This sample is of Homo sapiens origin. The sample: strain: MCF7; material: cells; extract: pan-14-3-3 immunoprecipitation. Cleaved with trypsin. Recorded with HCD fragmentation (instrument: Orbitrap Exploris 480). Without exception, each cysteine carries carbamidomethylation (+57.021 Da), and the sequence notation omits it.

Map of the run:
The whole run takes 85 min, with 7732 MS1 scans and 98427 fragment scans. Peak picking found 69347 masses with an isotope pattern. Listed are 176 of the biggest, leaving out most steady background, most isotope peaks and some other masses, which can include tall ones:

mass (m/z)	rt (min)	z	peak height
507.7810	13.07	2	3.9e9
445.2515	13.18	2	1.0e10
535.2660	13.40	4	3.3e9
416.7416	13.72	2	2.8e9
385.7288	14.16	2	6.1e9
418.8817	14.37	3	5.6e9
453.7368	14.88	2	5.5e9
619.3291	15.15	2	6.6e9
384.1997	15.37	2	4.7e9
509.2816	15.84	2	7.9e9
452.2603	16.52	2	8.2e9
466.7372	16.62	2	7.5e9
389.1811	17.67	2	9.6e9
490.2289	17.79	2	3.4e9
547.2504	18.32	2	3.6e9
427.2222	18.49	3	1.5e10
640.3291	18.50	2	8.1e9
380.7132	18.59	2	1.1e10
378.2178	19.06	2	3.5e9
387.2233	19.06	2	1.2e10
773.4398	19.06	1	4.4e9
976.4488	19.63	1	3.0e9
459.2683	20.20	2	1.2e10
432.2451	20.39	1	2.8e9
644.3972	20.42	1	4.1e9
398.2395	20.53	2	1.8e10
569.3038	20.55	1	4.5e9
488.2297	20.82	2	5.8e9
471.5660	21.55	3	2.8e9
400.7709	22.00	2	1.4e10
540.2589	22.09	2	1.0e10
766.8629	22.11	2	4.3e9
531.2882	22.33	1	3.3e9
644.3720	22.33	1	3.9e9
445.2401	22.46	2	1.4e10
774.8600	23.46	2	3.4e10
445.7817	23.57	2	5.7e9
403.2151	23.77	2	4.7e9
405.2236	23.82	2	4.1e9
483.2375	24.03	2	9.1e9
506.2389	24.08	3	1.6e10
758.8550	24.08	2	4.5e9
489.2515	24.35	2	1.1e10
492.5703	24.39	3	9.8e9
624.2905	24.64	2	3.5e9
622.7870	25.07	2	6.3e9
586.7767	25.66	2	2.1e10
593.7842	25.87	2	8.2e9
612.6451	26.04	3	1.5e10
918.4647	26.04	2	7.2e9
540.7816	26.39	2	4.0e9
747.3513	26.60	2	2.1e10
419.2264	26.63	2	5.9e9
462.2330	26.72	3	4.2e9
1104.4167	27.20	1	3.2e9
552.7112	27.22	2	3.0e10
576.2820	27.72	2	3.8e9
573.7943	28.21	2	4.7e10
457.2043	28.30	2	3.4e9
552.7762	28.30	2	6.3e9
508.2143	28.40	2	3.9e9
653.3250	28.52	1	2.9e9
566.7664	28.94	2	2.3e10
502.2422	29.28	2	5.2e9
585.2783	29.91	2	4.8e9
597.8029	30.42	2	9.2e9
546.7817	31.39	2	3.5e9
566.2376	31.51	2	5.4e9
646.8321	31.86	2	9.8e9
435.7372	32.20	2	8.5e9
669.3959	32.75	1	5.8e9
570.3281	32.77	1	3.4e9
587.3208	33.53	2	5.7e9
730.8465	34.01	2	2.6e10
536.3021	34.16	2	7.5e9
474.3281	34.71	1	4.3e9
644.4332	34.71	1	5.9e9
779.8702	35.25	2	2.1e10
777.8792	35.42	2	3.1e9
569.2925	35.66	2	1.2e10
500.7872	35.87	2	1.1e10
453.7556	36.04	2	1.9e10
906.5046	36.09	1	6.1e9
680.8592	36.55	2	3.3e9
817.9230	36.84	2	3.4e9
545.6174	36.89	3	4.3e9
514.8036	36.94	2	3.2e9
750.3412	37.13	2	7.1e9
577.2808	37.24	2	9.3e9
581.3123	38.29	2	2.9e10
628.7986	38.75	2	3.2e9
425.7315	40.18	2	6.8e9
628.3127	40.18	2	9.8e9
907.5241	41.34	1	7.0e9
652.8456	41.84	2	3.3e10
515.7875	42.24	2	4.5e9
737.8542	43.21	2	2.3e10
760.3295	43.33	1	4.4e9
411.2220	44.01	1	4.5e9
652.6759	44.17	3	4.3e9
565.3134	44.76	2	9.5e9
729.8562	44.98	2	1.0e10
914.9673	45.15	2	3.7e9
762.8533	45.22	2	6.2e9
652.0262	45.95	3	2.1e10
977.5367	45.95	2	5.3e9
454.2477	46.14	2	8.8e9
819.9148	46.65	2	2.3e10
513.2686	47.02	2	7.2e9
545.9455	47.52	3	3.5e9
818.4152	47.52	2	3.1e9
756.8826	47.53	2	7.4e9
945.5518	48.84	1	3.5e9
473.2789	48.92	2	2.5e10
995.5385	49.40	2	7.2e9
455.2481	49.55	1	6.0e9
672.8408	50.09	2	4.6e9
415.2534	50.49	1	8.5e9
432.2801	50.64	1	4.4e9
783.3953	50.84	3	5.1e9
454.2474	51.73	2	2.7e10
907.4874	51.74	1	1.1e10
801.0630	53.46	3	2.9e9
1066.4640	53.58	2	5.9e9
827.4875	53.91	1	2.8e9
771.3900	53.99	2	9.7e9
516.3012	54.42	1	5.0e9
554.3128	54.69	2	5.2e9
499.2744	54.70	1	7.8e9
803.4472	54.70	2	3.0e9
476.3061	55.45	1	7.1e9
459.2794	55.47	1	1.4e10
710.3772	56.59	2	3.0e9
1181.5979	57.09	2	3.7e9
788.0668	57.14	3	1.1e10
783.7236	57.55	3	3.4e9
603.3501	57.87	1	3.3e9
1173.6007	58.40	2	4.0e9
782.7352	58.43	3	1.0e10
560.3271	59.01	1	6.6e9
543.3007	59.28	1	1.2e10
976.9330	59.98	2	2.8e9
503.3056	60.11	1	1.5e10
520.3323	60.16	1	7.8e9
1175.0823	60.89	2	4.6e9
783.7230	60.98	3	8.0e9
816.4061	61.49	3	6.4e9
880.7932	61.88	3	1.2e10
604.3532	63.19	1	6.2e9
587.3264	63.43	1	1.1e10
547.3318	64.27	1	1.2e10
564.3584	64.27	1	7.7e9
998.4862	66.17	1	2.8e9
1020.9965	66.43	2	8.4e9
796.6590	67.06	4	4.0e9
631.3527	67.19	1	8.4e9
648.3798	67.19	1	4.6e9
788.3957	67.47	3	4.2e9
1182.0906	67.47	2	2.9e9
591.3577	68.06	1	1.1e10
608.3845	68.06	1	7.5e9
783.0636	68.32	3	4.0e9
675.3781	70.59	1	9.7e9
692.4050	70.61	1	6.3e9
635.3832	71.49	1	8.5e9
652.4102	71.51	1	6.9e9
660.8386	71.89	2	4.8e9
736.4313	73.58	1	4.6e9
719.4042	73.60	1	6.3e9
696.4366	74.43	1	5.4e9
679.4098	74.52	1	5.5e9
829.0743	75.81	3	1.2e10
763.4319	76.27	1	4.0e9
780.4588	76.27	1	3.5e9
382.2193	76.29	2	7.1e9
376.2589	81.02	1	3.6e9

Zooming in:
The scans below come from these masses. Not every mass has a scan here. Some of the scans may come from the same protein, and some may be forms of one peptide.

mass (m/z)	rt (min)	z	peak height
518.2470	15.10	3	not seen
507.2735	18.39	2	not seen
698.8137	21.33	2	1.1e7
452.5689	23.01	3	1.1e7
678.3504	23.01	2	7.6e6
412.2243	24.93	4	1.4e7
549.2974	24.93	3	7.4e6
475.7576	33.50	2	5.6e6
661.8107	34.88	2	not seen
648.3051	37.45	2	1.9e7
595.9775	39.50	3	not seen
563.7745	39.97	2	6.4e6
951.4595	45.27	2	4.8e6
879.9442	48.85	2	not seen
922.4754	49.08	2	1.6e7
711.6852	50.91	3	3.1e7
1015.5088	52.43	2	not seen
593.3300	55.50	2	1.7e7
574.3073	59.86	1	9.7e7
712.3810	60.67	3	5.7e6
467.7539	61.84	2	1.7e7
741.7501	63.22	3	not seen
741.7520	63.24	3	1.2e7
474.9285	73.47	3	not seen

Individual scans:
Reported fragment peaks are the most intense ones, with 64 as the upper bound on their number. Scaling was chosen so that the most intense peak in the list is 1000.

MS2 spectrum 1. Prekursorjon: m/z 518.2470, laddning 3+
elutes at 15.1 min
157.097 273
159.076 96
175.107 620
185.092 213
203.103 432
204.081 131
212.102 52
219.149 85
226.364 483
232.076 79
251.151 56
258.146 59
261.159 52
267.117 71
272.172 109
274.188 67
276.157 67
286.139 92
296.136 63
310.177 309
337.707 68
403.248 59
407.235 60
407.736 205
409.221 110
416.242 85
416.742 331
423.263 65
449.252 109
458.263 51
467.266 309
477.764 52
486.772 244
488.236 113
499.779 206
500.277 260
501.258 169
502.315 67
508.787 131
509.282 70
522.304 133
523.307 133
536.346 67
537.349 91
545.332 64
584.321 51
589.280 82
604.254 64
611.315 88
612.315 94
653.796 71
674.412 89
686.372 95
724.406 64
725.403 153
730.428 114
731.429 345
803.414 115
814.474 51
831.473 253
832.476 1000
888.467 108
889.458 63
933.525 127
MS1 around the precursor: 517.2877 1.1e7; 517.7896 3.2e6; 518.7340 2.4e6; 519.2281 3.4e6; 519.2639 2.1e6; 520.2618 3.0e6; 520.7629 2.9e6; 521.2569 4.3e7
Best match: VFVEDDENSSQKR, 60%; else anything else, 40%
Protein: Zinc finger and BTB domain-containing protein 21 (ZBTB21, Q9ULJ3), if the peptide is right
What each peak is: 219.149: a2; 604.254: y10 2+; 653.796: y11 2+

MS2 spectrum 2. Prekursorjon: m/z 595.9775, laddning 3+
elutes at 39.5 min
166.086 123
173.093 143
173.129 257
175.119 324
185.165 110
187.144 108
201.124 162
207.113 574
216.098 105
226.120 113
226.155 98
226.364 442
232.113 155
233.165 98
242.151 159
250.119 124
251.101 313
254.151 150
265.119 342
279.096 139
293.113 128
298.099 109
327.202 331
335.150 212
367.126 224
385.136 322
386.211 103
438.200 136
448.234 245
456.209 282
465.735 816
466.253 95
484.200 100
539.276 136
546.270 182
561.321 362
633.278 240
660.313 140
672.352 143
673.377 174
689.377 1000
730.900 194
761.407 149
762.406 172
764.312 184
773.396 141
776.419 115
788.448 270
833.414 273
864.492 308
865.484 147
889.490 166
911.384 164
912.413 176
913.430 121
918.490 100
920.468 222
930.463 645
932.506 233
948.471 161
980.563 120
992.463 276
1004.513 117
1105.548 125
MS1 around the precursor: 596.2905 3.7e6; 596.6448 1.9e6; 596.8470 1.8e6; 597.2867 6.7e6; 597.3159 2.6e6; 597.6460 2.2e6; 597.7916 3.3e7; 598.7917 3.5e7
Best match: no confident match

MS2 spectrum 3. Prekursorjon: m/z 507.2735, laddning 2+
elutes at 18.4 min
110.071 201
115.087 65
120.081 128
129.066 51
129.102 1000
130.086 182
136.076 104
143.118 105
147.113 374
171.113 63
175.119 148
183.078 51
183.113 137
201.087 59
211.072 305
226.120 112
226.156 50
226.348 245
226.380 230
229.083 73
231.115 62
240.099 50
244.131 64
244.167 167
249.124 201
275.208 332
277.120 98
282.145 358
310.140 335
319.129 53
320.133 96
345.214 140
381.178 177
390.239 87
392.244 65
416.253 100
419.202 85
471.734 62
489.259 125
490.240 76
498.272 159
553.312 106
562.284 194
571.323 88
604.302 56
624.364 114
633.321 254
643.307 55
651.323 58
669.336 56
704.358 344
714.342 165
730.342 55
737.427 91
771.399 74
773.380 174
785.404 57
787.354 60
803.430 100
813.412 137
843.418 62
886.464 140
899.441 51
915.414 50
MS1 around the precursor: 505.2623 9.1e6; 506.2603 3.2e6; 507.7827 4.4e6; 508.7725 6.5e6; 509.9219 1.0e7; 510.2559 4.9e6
Best match: EFLAHAPTK, 99%
Protein: Retinitis pigmentosa 9 protein (RP9, Q8TA86)
What each peak is: 110.071: immonium H; 120.081: immonium F; 129.102: y1-H2O; 130.086: y1-NH3; 147.113: y1; 249.124: a2; 277.120: b2; 345.214: y3; 416.253: y4; 498.272: prec-H2O 2+; 553.312: y5; 651.323: b6-H2O; 669.336: b6; 737.427: y7

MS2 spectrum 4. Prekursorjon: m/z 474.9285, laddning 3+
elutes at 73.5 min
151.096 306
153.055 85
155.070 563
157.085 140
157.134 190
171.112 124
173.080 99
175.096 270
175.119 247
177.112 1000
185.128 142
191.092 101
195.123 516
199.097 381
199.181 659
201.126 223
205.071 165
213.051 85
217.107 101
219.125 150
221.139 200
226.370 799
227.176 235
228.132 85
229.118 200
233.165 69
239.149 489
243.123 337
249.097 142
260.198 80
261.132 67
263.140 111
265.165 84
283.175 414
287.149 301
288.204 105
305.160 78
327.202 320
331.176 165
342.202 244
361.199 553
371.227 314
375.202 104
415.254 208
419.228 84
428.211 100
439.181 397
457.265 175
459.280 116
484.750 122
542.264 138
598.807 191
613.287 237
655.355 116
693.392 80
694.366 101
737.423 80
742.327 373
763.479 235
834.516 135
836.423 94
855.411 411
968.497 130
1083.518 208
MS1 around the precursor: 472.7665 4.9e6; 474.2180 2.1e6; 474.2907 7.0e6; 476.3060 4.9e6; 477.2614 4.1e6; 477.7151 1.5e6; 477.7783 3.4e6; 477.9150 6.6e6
Best match: ILLDILEHDWR, 99%
Protein: Caspase recruitment domain-containing protein 10 (CARD10, Q9BWT7)
What each peak is: 175.119: y1; 199.181: a2; 227.176: b2; 342.202: int. LLD; 361.199: y2; 428.211: y6 2+; 484.750: y7 2+; 542.264: y8 2+; 598.807: y9 2+; 613.287: y4; 655.355: y10 2+; 742.327: y5; 855.411: y6; 968.497: y7; 1083.518: y8

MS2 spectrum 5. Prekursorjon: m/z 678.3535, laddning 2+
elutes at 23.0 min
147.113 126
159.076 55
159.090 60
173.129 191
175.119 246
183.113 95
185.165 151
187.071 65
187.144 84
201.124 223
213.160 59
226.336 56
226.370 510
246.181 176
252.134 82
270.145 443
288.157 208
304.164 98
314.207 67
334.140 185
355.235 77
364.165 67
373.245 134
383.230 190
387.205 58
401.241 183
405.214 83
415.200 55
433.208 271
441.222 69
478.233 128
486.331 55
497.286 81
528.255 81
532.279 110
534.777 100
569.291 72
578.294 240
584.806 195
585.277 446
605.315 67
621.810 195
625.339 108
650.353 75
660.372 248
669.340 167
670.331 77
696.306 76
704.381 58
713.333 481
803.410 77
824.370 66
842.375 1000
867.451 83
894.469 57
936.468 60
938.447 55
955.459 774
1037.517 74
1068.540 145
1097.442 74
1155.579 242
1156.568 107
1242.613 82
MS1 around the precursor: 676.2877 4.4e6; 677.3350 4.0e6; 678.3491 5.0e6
Best match: LSSLLEQGSHER, 90%
Protein: Zinc finger and BTB domain-containing protein 21 (ZBTB21, Q9ULJ3)
What each peak is: 173.129: a2; 175.119: y1; 183.113: b2-H2O; 201.124: b2; 270.145: b3-H2O; 288.157: b3; 304.164: y2; 314.207: int. SLL; 373.245: a4; 383.230: b4-H2O; 401.241: b4; 441.222: y3; 478.233: y8 2+; 528.255: y4; 534.777: y9 2+; 569.291: y10-H2O 2+; 578.294: y10 2+; 585.277: y5; 621.810: y11 2+; 669.340: prec-H2O 2+; 696.306: y6-NH3; 713.333: y6; 824.370: y7-H2O; 842.375: y7; 955.459: y8; 1068.540: y9; 1155.579: y10; 1242.613: y11

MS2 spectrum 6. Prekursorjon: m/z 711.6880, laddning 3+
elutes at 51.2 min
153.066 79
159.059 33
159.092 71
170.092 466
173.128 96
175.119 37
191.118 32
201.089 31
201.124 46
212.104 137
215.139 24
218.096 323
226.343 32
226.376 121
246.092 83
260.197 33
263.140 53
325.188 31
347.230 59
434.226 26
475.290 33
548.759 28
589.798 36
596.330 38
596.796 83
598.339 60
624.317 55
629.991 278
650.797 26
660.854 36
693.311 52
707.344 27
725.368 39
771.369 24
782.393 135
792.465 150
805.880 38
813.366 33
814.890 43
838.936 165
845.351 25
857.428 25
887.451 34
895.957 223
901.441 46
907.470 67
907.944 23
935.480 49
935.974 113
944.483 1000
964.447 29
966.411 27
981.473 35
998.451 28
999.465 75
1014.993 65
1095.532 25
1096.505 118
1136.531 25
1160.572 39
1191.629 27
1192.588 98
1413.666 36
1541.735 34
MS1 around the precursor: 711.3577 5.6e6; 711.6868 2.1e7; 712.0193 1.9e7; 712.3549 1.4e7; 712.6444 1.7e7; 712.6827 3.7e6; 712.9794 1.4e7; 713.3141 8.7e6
Best match: no confident match

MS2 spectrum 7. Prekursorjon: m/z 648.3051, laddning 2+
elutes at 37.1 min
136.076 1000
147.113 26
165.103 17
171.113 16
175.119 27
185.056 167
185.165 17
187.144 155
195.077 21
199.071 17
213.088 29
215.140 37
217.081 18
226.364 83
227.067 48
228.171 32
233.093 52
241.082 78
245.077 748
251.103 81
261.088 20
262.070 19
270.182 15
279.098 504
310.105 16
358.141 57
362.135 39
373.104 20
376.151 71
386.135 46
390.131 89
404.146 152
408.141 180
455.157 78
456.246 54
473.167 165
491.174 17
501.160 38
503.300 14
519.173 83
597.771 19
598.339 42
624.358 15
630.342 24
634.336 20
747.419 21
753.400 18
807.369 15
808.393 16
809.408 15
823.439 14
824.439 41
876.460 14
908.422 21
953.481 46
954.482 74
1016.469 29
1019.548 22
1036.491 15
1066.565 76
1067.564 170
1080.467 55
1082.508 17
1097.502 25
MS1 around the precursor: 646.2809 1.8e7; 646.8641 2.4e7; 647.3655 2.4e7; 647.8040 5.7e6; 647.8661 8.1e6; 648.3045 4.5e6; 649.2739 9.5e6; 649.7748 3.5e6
Best match: TPSEEDFETIK, 65%; else TLGDTGFM(ox)PPDK picked at isotope +1, 5%; else anything else, 30%
Protein: Microtubule-associated serine/threonine-protein kinase 2 (MAST2, Q6P0Q8), if the peptide is right
What each peak is, assuming the first: 147.113: y1; 171.113: a2; 597.771: y10 2+; 1080.467: y9-NH3; 1097.502: y9

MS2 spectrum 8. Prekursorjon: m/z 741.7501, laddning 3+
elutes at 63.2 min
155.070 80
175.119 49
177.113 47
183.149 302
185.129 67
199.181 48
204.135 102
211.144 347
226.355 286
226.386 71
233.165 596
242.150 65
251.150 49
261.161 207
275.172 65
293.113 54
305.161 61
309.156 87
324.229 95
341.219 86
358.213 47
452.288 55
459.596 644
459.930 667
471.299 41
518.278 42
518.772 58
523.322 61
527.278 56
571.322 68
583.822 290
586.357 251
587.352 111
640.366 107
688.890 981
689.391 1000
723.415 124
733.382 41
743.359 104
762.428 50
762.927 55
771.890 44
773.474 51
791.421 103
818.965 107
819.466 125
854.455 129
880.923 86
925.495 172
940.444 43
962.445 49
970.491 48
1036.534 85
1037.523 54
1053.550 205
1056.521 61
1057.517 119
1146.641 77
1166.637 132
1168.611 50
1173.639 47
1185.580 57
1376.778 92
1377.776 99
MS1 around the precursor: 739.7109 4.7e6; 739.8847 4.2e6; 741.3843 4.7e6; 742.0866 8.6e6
Best match: MLGERLFPLIQAMHPTLAGK, 90%
Protein: Polyadenylate-binding protein 1 (PABPC1, P11940) (or a close relative)
What each peak is: 204.135: y2; 242.150: int. LAG; 275.172: y3; 324.229: int. PLI; 358.213: int. LFP; 452.288: int. PLIQ; 471.299: y5-H2O; 518.278: y10-H2O 2+; 518.772: y10-NH3 2+; 523.322: int. PLIQA; 527.278: y10 2+; 583.822: y11 2+; 586.357: y6; 640.366: y12 2+; 688.890: y13 2+; 689.391: y13 2+ iso1; 723.415: y7; 762.428: y14 2+; 762.927: y14 2+ iso1; 818.965: y15 2+; 819.466: y15 2+ iso1; 854.455: y8; 925.495: y9; 1036.534: y10-NH3; 1053.550: y10; 1166.637: y11; 1376.778: y13; 1377.776: y13 iso1

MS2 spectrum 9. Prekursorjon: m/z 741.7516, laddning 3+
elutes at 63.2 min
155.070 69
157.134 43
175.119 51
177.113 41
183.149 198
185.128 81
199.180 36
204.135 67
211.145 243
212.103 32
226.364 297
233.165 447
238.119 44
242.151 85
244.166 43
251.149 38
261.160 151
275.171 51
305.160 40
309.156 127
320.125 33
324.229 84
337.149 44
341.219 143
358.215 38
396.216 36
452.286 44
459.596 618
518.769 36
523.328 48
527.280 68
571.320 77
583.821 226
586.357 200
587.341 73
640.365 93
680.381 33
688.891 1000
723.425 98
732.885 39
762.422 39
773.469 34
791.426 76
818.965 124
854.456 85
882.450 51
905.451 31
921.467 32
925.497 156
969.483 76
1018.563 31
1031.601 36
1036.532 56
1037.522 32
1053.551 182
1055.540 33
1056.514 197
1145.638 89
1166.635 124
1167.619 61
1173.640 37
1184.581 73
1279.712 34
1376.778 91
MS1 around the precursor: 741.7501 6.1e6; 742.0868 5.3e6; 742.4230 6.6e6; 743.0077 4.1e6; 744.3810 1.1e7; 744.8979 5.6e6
The same precursor as scan 8 and at about the same time. The peaks in common include that scan's y10 2+, y11, y11 2+, y12 2+, y13, y13 2+, y14 2+ and y15 2+.
Best match: MLGERLFPLIQAMHPTLAGK, 90%
Protein: Polyadenylate-binding protein 1 (PABPC1, P11940) (or a close relative)
What each peak is: 204.135: y2; 242.151: int. LAG; 275.171: y3; 324.229: int. PLI; 358.215: int. LFP; 452.286: int. PLIQ; 518.769: y10-NH3 2+; 523.328: int. PLIQA; 527.280: y10 2+; 583.821: y11 2+; 586.357: y6; 640.365: y12 2+; 680.381: y13-NH3 2+; 688.891: y13 2+; 762.422: y14 2+; 818.965: y15 2+; 854.456: y8; 925.497: y9; 1036.532: y10-NH3; 1053.551: y10; 1166.635: y11; 1279.712: y12; 1376.778: y13

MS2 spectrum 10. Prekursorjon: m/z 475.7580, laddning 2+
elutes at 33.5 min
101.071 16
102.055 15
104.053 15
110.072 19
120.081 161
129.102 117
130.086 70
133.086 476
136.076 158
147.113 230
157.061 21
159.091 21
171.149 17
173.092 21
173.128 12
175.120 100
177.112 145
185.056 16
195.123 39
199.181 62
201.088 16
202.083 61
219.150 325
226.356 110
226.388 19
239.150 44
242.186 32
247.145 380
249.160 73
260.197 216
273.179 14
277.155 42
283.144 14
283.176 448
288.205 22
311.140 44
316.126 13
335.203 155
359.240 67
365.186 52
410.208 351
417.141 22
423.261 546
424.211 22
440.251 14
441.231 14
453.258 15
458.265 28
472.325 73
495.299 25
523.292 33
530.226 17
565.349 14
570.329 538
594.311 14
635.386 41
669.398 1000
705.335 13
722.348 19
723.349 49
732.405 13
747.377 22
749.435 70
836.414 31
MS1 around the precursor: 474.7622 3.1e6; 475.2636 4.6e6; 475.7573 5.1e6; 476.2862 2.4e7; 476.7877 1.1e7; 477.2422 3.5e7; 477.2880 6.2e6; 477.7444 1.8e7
Best match: SNNYLALR, 90%
Protein: Thrombospondin type-1 domain-containing protein 4 (THSD4, Q6ZMP0)
What each peak is: 136.076: immonium Y; 175.120: y1; 185.056: b2-NH3; 202.083: b2; 288.205: y2; 316.126: b3; 359.240: y3; 472.325: y4; 635.386: y5; 732.405: y6-NH3; 749.435: y6

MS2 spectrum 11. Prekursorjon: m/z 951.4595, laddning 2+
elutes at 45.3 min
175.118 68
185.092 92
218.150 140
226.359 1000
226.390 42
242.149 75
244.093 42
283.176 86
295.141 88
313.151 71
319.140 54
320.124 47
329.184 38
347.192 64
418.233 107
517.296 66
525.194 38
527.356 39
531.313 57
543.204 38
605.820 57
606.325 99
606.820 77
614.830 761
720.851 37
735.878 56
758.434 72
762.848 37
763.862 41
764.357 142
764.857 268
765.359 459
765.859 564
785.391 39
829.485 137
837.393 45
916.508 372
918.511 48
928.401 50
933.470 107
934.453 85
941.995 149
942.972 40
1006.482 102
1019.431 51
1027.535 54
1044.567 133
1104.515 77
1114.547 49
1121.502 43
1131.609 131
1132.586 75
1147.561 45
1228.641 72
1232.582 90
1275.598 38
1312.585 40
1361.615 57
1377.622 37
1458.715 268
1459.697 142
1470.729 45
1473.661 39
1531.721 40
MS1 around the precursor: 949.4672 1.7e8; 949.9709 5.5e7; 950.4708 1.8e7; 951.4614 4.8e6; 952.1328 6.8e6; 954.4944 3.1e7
Best match: VEAAGLEGACLEAEAQQR, 90%
Protein: Caspase recruitment domain-containing protein 10 (CARD10, Q9BWT7)
What each peak is: 175.118: y1; 837.393: y16 2+; 1104.515: y9; 1232.582: y11; 1361.615: y12; 1531.721: y14

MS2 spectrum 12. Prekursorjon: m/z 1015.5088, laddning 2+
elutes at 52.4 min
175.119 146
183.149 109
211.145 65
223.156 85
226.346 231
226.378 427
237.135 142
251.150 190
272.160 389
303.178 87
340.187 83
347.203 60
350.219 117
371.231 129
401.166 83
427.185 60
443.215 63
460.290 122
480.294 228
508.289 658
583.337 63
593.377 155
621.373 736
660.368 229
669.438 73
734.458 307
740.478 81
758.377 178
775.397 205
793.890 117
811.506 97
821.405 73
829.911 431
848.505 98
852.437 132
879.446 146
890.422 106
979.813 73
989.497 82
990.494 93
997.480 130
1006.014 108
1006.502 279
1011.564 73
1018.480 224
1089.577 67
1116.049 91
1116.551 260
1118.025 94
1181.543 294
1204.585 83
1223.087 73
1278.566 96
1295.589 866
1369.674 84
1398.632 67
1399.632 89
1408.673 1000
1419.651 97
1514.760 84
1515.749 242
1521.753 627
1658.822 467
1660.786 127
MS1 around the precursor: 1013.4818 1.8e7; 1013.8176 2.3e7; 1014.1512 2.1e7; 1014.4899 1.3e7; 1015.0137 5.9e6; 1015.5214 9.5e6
Best match: SAIVHLINYQDDAELATR picked at isotope +1, 90%
Protein: Junction plakoglobin (JUP, P14923)
What each peak is: 175.119: y1; 223.156: int. HL-CO; 237.135: int. VH; 251.150: int. HL; 272.160: b3; 347.203: y3; 350.219: int. IVH; 371.231: b4; 460.290: y4; 480.294: a5; 508.289: b5; 593.377: a6; 621.373: b6; 660.368: y6; 734.458: b7; 775.397: y7; 821.405: y14-NH3 2+; 829.911: y14 2+; 848.505: b8; 879.446: y15 2+; 890.422: y8; 1006.014: prec-H2O 2+; 1006.502: prec-NH3 2+; 1011.564: b9; 1018.480: y9; 1181.543: y10; 1278.566: y11-NH3; 1295.589: y11; 1369.674: b12; 1408.673: y12; 1521.753: y13; 1658.822: y14

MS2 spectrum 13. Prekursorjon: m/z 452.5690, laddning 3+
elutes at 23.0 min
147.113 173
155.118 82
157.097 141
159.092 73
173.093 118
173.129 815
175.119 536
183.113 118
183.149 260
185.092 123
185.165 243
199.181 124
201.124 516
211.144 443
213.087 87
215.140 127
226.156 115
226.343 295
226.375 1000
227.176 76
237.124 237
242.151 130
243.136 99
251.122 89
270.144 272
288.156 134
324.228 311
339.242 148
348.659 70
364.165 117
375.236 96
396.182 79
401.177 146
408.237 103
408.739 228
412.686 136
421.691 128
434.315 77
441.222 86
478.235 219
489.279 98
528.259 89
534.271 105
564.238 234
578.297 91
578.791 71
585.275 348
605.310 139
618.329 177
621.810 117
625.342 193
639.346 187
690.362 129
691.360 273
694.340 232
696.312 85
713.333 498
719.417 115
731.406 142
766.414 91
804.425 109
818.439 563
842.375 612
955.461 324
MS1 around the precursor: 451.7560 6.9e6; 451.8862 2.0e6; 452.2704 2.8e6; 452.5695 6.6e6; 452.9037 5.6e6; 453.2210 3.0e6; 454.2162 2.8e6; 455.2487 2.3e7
The same neutral mass as scan 5, at another charge and at about the same time. Shared peaks include scan 5's y4, y5, y6, y7, y8, y8 2+, y10 2+ and y11 2+.
Best match: LSSLLEQGSHER, 99%
Protein: Zinc finger and BTB domain-containing protein 21 (ZBTB21, Q9ULJ3)
What each peak is: 173.129: a2; 175.119: y1; 183.113: b2-H2O; 201.124: b2; 270.144: b3-H2O; 288.156: b3; 348.659: y6-NH3 2+; 412.686: y7-H2O 2+; 421.691: y7 2+; 441.222: y3; 478.235: y8 2+; 528.259: y4; 578.297: y10 2+; 585.275: y5; 621.810: y11 2+; 696.312: y6-NH3; 713.333: y6; 842.375: y7; 955.461: y8

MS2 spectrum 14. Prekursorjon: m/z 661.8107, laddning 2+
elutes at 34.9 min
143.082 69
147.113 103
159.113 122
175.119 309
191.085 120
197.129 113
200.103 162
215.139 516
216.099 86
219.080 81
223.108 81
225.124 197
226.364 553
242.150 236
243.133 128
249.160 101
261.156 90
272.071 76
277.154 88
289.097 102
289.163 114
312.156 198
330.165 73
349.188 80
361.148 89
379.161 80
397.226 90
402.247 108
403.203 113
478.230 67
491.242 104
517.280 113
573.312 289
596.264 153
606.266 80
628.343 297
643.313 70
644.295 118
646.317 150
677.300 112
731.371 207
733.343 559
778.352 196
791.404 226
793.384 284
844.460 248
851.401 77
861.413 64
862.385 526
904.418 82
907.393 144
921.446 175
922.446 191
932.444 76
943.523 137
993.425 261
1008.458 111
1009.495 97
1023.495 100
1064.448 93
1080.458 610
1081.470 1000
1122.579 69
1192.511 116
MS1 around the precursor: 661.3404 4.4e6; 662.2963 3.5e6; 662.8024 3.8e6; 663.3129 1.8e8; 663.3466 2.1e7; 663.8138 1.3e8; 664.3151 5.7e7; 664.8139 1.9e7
Best match: IQCQFEDLNR, 99%
Protein: Guanine nucleotide-binding protein G(i) subunit alpha-3 (GNAI3, P08754)
What each peak is: 175.119: y1; 225.124: b2-NH3; 242.150: b2; 289.163: y2; 402.247: y3; 517.280: y4; 596.264: y9-H2O 2+; 646.317: y5; 793.384: y6; 904.418: y7-NH3; 921.446: y7; 922.446: y7 iso1; 1064.448: y8-NH3; 1081.470: y8; 1192.511: y9-NH3

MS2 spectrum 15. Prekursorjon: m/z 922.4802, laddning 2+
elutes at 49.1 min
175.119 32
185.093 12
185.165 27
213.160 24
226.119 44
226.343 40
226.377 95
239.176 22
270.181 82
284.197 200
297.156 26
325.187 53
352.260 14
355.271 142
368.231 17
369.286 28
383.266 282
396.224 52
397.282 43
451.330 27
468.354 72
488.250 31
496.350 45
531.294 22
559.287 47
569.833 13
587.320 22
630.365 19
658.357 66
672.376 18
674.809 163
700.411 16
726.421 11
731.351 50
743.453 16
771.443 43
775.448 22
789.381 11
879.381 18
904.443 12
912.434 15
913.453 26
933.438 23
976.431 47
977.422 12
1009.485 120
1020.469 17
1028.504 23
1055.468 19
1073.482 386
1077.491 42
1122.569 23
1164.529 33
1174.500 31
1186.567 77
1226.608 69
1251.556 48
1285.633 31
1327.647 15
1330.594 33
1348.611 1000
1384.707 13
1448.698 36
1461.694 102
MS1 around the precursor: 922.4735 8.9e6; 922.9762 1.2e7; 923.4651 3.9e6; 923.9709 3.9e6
Best match: LGLVIPSSGSGSGNQSIDR, 99%
Protein: Zinc finger and BTB domain-containing protein 21 (ZBTB21, Q9ULJ3)
What each peak is: 175.119: y1; 185.093: int. PS; 185.165: int. LV-CO; 213.160: int. LV; 270.181: int. GLV; 284.197: b3; 355.271: a4; 383.266: b4; 468.354: a5; 496.350: b5; 674.809: y14 2+; 731.351: y15 2+; 789.381: y7; 933.438: y9; 1020.469: y10; 1077.491: y11; 1164.529: y12; 1251.556: y13; 1330.594: y14-H2O; 1348.611: y14; 1461.694: y15
Probable co-eluting peptide: APQVYVLPPPEEEM(ox)TK/2 at m/z 922.46, with 297.156: b3; 396.224: b4; 559.287: b5; 658.357: b6; 771.443: b7; 879.381: y7; 976.431: y8; 1073.482: y9; 1186.567: y10; 1285.633: y11; 1448.698: y12

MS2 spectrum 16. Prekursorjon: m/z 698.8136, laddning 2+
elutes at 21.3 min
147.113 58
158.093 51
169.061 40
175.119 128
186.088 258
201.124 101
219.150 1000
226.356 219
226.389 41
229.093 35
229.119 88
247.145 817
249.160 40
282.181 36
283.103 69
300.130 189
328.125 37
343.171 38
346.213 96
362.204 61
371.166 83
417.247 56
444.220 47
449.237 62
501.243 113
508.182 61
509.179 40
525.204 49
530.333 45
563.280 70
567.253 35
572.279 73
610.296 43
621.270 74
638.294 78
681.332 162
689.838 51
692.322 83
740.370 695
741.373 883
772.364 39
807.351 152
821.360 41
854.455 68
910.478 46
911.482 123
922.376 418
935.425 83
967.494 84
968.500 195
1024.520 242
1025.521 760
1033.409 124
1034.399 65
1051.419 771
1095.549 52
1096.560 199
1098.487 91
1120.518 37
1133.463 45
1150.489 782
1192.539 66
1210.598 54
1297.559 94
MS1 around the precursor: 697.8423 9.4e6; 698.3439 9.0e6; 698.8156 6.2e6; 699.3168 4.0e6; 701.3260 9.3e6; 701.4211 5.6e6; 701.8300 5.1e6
Best match: VFVEDDENSSQK, 99%
Protein: Zinc finger and BTB domain-containing protein 21 (ZBTB21, Q9ULJ3)
What each peak is: 147.113: y1; 201.124: int. VE-CO; 219.150: a2; 229.119: int. VE; 247.145: b2; 346.213: b3; 362.204: y3; 449.237: y4; 563.280: y5; 692.322: y6; 807.351: y7; 922.376: y8; 1033.409: y9-H2O; 1034.399: y9-NH3; 1051.419: y9; 1133.463: y10-NH3; 1150.489: y10; 1297.559: y11

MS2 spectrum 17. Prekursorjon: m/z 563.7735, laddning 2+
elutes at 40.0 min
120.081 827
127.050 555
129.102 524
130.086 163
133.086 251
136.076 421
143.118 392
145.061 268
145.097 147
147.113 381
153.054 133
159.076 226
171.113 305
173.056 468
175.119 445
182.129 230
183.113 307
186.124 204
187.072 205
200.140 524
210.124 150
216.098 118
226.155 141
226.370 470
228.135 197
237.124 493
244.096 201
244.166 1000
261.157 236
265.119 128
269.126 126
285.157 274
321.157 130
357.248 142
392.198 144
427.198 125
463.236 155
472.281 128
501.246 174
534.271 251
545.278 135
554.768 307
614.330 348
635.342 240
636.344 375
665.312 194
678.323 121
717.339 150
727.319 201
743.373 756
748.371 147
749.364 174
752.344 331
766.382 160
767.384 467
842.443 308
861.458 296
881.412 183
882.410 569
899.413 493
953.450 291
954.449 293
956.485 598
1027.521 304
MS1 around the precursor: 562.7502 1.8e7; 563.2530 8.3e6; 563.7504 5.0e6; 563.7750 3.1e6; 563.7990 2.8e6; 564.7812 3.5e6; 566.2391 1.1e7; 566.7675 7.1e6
Best match: QVFSMAAMNK, 99%
Protein: Sterile alpha motif domain-containing protein 1 (SAMD1, Q6SPF0)
What each peak is: 120.081: immonium F; 129.102: y1-H2O; 130.086: y1-NH3; 147.113: y1; 200.140: a2; 210.124: b2-H2O; 228.135: b2; 261.157: y2; 392.198: y3; 463.236: y4; 534.271: y5; 554.768: prec-H2O 2+; 665.312: y6; 717.339: b7-H2O; 752.344: y7; 899.413: y8
Probable co-eluting peptide: VANVELYYR/2 at m/z 563.80, with 171.113: b2; 175.119: y1; 285.157: b3; 501.246: y3; 614.330: y4; 743.373: y5; 842.443: y6; 956.485: y7; 1027.521: y8

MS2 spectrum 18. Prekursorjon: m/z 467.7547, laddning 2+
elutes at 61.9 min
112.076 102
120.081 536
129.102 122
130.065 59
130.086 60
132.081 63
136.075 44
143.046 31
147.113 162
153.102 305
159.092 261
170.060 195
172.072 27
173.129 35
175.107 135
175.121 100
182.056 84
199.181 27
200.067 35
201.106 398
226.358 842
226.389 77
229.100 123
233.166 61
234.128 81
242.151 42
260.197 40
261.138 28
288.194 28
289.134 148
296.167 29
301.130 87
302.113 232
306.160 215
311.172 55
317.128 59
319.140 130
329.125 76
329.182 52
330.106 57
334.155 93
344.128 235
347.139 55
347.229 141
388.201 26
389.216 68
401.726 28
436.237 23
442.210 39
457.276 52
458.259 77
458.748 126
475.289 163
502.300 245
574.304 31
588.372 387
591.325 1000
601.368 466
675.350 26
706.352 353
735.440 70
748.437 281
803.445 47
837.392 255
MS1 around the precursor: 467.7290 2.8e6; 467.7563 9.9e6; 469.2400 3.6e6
Best match: CSVLQSLK, 99%
Protein: Centromere protein I (CENPI, Q92674)
What each peak is: 129.102: y1-H2O; 130.086: y1-NH3; 147.113: y1; 260.197: y2; 319.140: a3; 329.125: b3-H2O; 347.139: b3; 347.229: y3; 442.210: b4-H2O; 457.276: y4-H2O; 458.259: y4-NH3; 458.748: prec-H2O 2+; 475.289: y4; 588.372: y5

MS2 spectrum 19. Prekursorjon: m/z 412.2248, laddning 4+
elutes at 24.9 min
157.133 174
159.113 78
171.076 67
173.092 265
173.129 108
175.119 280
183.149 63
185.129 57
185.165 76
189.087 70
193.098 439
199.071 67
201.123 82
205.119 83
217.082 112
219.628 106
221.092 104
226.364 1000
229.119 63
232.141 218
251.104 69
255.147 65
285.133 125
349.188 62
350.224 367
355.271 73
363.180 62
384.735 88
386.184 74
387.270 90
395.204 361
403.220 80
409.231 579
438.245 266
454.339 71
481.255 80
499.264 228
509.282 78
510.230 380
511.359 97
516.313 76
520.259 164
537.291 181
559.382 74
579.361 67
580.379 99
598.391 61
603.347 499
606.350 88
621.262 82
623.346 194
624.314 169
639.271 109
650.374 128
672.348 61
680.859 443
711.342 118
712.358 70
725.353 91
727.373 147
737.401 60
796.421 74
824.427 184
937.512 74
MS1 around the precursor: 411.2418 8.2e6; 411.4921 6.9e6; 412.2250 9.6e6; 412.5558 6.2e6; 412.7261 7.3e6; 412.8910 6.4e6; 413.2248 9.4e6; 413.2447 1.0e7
Best match: TALDDRPQVLQPHR, 99%
Protein: Zinc finger and BTB domain-containing protein 21 (ZBTB21, Q9ULJ3)
What each peak is: 173.092: b2; 175.119: y1; 205.119: y3 2+; 363.180: int. QPH; 409.231: y3; 520.259: y4-NH3; 537.291: y4; 623.346: y10 2+; 650.374: y5; 672.348: y11-NH3 2+; 680.859: y11 2+; 737.401: y12 2+
Probable co-eluting peptide: KLLVGSEDYGR/3 at m/z 412.89, with 232.141: y2; 355.271: b3; 395.204: y3; 454.339: b4; 510.230: y4; 511.359: b5; 598.391: b6; 639.271: y5

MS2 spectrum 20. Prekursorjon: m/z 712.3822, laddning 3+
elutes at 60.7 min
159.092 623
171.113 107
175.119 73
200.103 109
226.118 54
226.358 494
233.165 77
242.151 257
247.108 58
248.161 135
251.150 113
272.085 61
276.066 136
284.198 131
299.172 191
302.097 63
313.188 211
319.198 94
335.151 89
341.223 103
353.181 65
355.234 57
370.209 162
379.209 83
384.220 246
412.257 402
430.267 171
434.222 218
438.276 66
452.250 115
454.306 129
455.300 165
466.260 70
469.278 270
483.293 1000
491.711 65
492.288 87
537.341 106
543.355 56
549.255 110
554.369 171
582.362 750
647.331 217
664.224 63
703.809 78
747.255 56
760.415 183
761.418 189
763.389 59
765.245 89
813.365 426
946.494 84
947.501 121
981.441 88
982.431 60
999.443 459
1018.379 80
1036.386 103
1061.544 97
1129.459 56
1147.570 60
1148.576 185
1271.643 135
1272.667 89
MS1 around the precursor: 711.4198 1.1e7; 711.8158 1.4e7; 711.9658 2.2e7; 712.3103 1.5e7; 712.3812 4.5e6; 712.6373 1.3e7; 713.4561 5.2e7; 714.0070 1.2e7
Best match: LHQLPFQPTADELHFLTK, 90%
Protein: Microtubule-associated serine/threonine-protein kinase 2 (MAST2, Q6P0Q8)
What each peak is: 248.161: y2; 251.150: b2; 379.209: b3; 492.288: b4
Probable co-eluting peptide: DCSNWINVVCR/2 at m/z 711.82, with 175.119: y1; 276.066: b2; 335.151: y2; 647.331: y5; 760.415: y6; 946.494: y7; 1147.570: y9

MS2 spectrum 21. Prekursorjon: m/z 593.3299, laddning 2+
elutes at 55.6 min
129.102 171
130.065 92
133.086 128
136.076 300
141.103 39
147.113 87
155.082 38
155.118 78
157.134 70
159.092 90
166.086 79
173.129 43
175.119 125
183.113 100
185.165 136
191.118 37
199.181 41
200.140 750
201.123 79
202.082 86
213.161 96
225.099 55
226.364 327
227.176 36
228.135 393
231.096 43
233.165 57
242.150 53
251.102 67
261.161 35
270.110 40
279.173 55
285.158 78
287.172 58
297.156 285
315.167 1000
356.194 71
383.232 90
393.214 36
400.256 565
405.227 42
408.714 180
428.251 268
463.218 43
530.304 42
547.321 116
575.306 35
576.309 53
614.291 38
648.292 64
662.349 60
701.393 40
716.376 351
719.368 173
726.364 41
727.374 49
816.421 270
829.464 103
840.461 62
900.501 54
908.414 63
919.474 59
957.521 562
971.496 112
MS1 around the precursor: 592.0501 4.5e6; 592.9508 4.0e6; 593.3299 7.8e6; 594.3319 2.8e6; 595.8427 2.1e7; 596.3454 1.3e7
Best match: NIGALPVDMVR picked at isotope +1, 99%
Protein: Microtubule-associated serine/threonine-protein kinase 2 (MAST2, Q6P0Q8)
What each peak is: 175.119: y1; 200.140: a2; 228.135: b2; 242.150: int. IGA; 285.158: b3; 356.194: b4; 405.227: y3; 716.376: y6; 829.464: y7; 900.501: y8; 957.521: y9

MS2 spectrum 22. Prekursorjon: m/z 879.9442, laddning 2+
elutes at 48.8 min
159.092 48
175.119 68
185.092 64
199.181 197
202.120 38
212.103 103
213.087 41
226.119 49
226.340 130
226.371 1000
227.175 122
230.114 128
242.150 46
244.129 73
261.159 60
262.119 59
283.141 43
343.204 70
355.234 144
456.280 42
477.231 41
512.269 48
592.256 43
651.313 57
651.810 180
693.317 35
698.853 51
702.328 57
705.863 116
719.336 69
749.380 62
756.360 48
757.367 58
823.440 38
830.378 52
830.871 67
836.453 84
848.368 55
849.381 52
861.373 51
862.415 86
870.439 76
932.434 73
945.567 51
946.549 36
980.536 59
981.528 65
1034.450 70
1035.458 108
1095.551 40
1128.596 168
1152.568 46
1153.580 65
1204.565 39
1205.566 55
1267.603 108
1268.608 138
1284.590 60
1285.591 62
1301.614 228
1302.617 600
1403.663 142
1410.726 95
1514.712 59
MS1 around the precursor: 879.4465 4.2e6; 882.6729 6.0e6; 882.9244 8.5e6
Best match: NFSPNAPAHFSFVPAR, 90%
Protein: Microtubule-associated serine/threonine-protein kinase 2 (MAST2, Q6P0Q8)
What each peak is: 175.119: y1; 262.119: b2; 343.204: y3; 705.863: y13 2+; 749.380: y14 2+; 757.367: b14 2+; 823.440: y7; 1128.596: y10; 1410.726: y13

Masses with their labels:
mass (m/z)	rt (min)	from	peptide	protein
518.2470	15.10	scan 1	VFVEDDENSSQKR (uncertain)	ZBTB21, if the peptide is right
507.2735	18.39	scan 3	EFLAHAPTK	RP9
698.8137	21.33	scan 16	VFVEDDENSSQK	ZBTB21
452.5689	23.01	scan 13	LSSLLEQGSHER	ZBTB21
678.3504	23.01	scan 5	LSSLLEQGSHER	ZBTB21
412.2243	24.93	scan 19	TALDDRPQVLQPHR	ZBTB21
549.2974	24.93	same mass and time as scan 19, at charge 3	TALDDRPQVLQPHR	ZBTB21
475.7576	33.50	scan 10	SNNYLALR	THSD4
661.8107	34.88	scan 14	IQCQFEDLNR	GNAI3
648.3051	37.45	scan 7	TPSEEDFETIK (uncertain)	MAST2, if the peptide is right
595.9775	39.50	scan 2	unlabelled	-
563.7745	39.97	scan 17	QVFSMAAMNK	SAMD1
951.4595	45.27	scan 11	VEAAGLEGACLEAEAQQR	CARD10
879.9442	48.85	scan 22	NFSPNAPAHFSFVPAR	MAST2
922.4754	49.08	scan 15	LGLVIPSSGSGSGNQSIDR	ZBTB21
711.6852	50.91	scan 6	unlabelled	-
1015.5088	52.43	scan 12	SAIVHLINYQDDAELATR picked at isotope +1	JUP
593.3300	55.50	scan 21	NIGALPVDMVR picked at isotope +1	MAST2
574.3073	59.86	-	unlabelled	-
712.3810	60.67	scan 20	LHQLPFQPTADELHFLTK	MAST2
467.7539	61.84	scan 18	CSVLQSLK	CENPI
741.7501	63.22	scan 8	MLGERLFPLIQAMHPTLAGK	PABPC1 (or a close relative)
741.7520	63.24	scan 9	MLGERLFPLIQAMHPTLAGK	PABPC1 (or a close relative)
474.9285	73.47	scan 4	ILLDILEHDWR	CARD10

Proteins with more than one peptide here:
- Scans 4 and 11: 2 peptides of Caspase recruitment domain-containing protein 10 (CARD10, Q9BWT7). These scans cover residues 316-326 and 652-669 of its 1032 residues.
- Scans 5, 13, 15, 16 and 19: 4 peptides of Zinc finger and BTB domain-containing protein 21 (ZBTB21, Q9ULJ3). These scans cover residues 135-146, 313-331, 393-406 and 731-742 of its 1066 residues. Scan 1 may belong here too.
- Scans 20, 21 and 22: 3 peptides of Microtubule-associated serine/threonine-protein kinase 2 (MAST2, Q6P0Q8). These scans cover residues 207-222, 258-275 and 603-613 of its 1798 residues. Scan 7 may belong here too.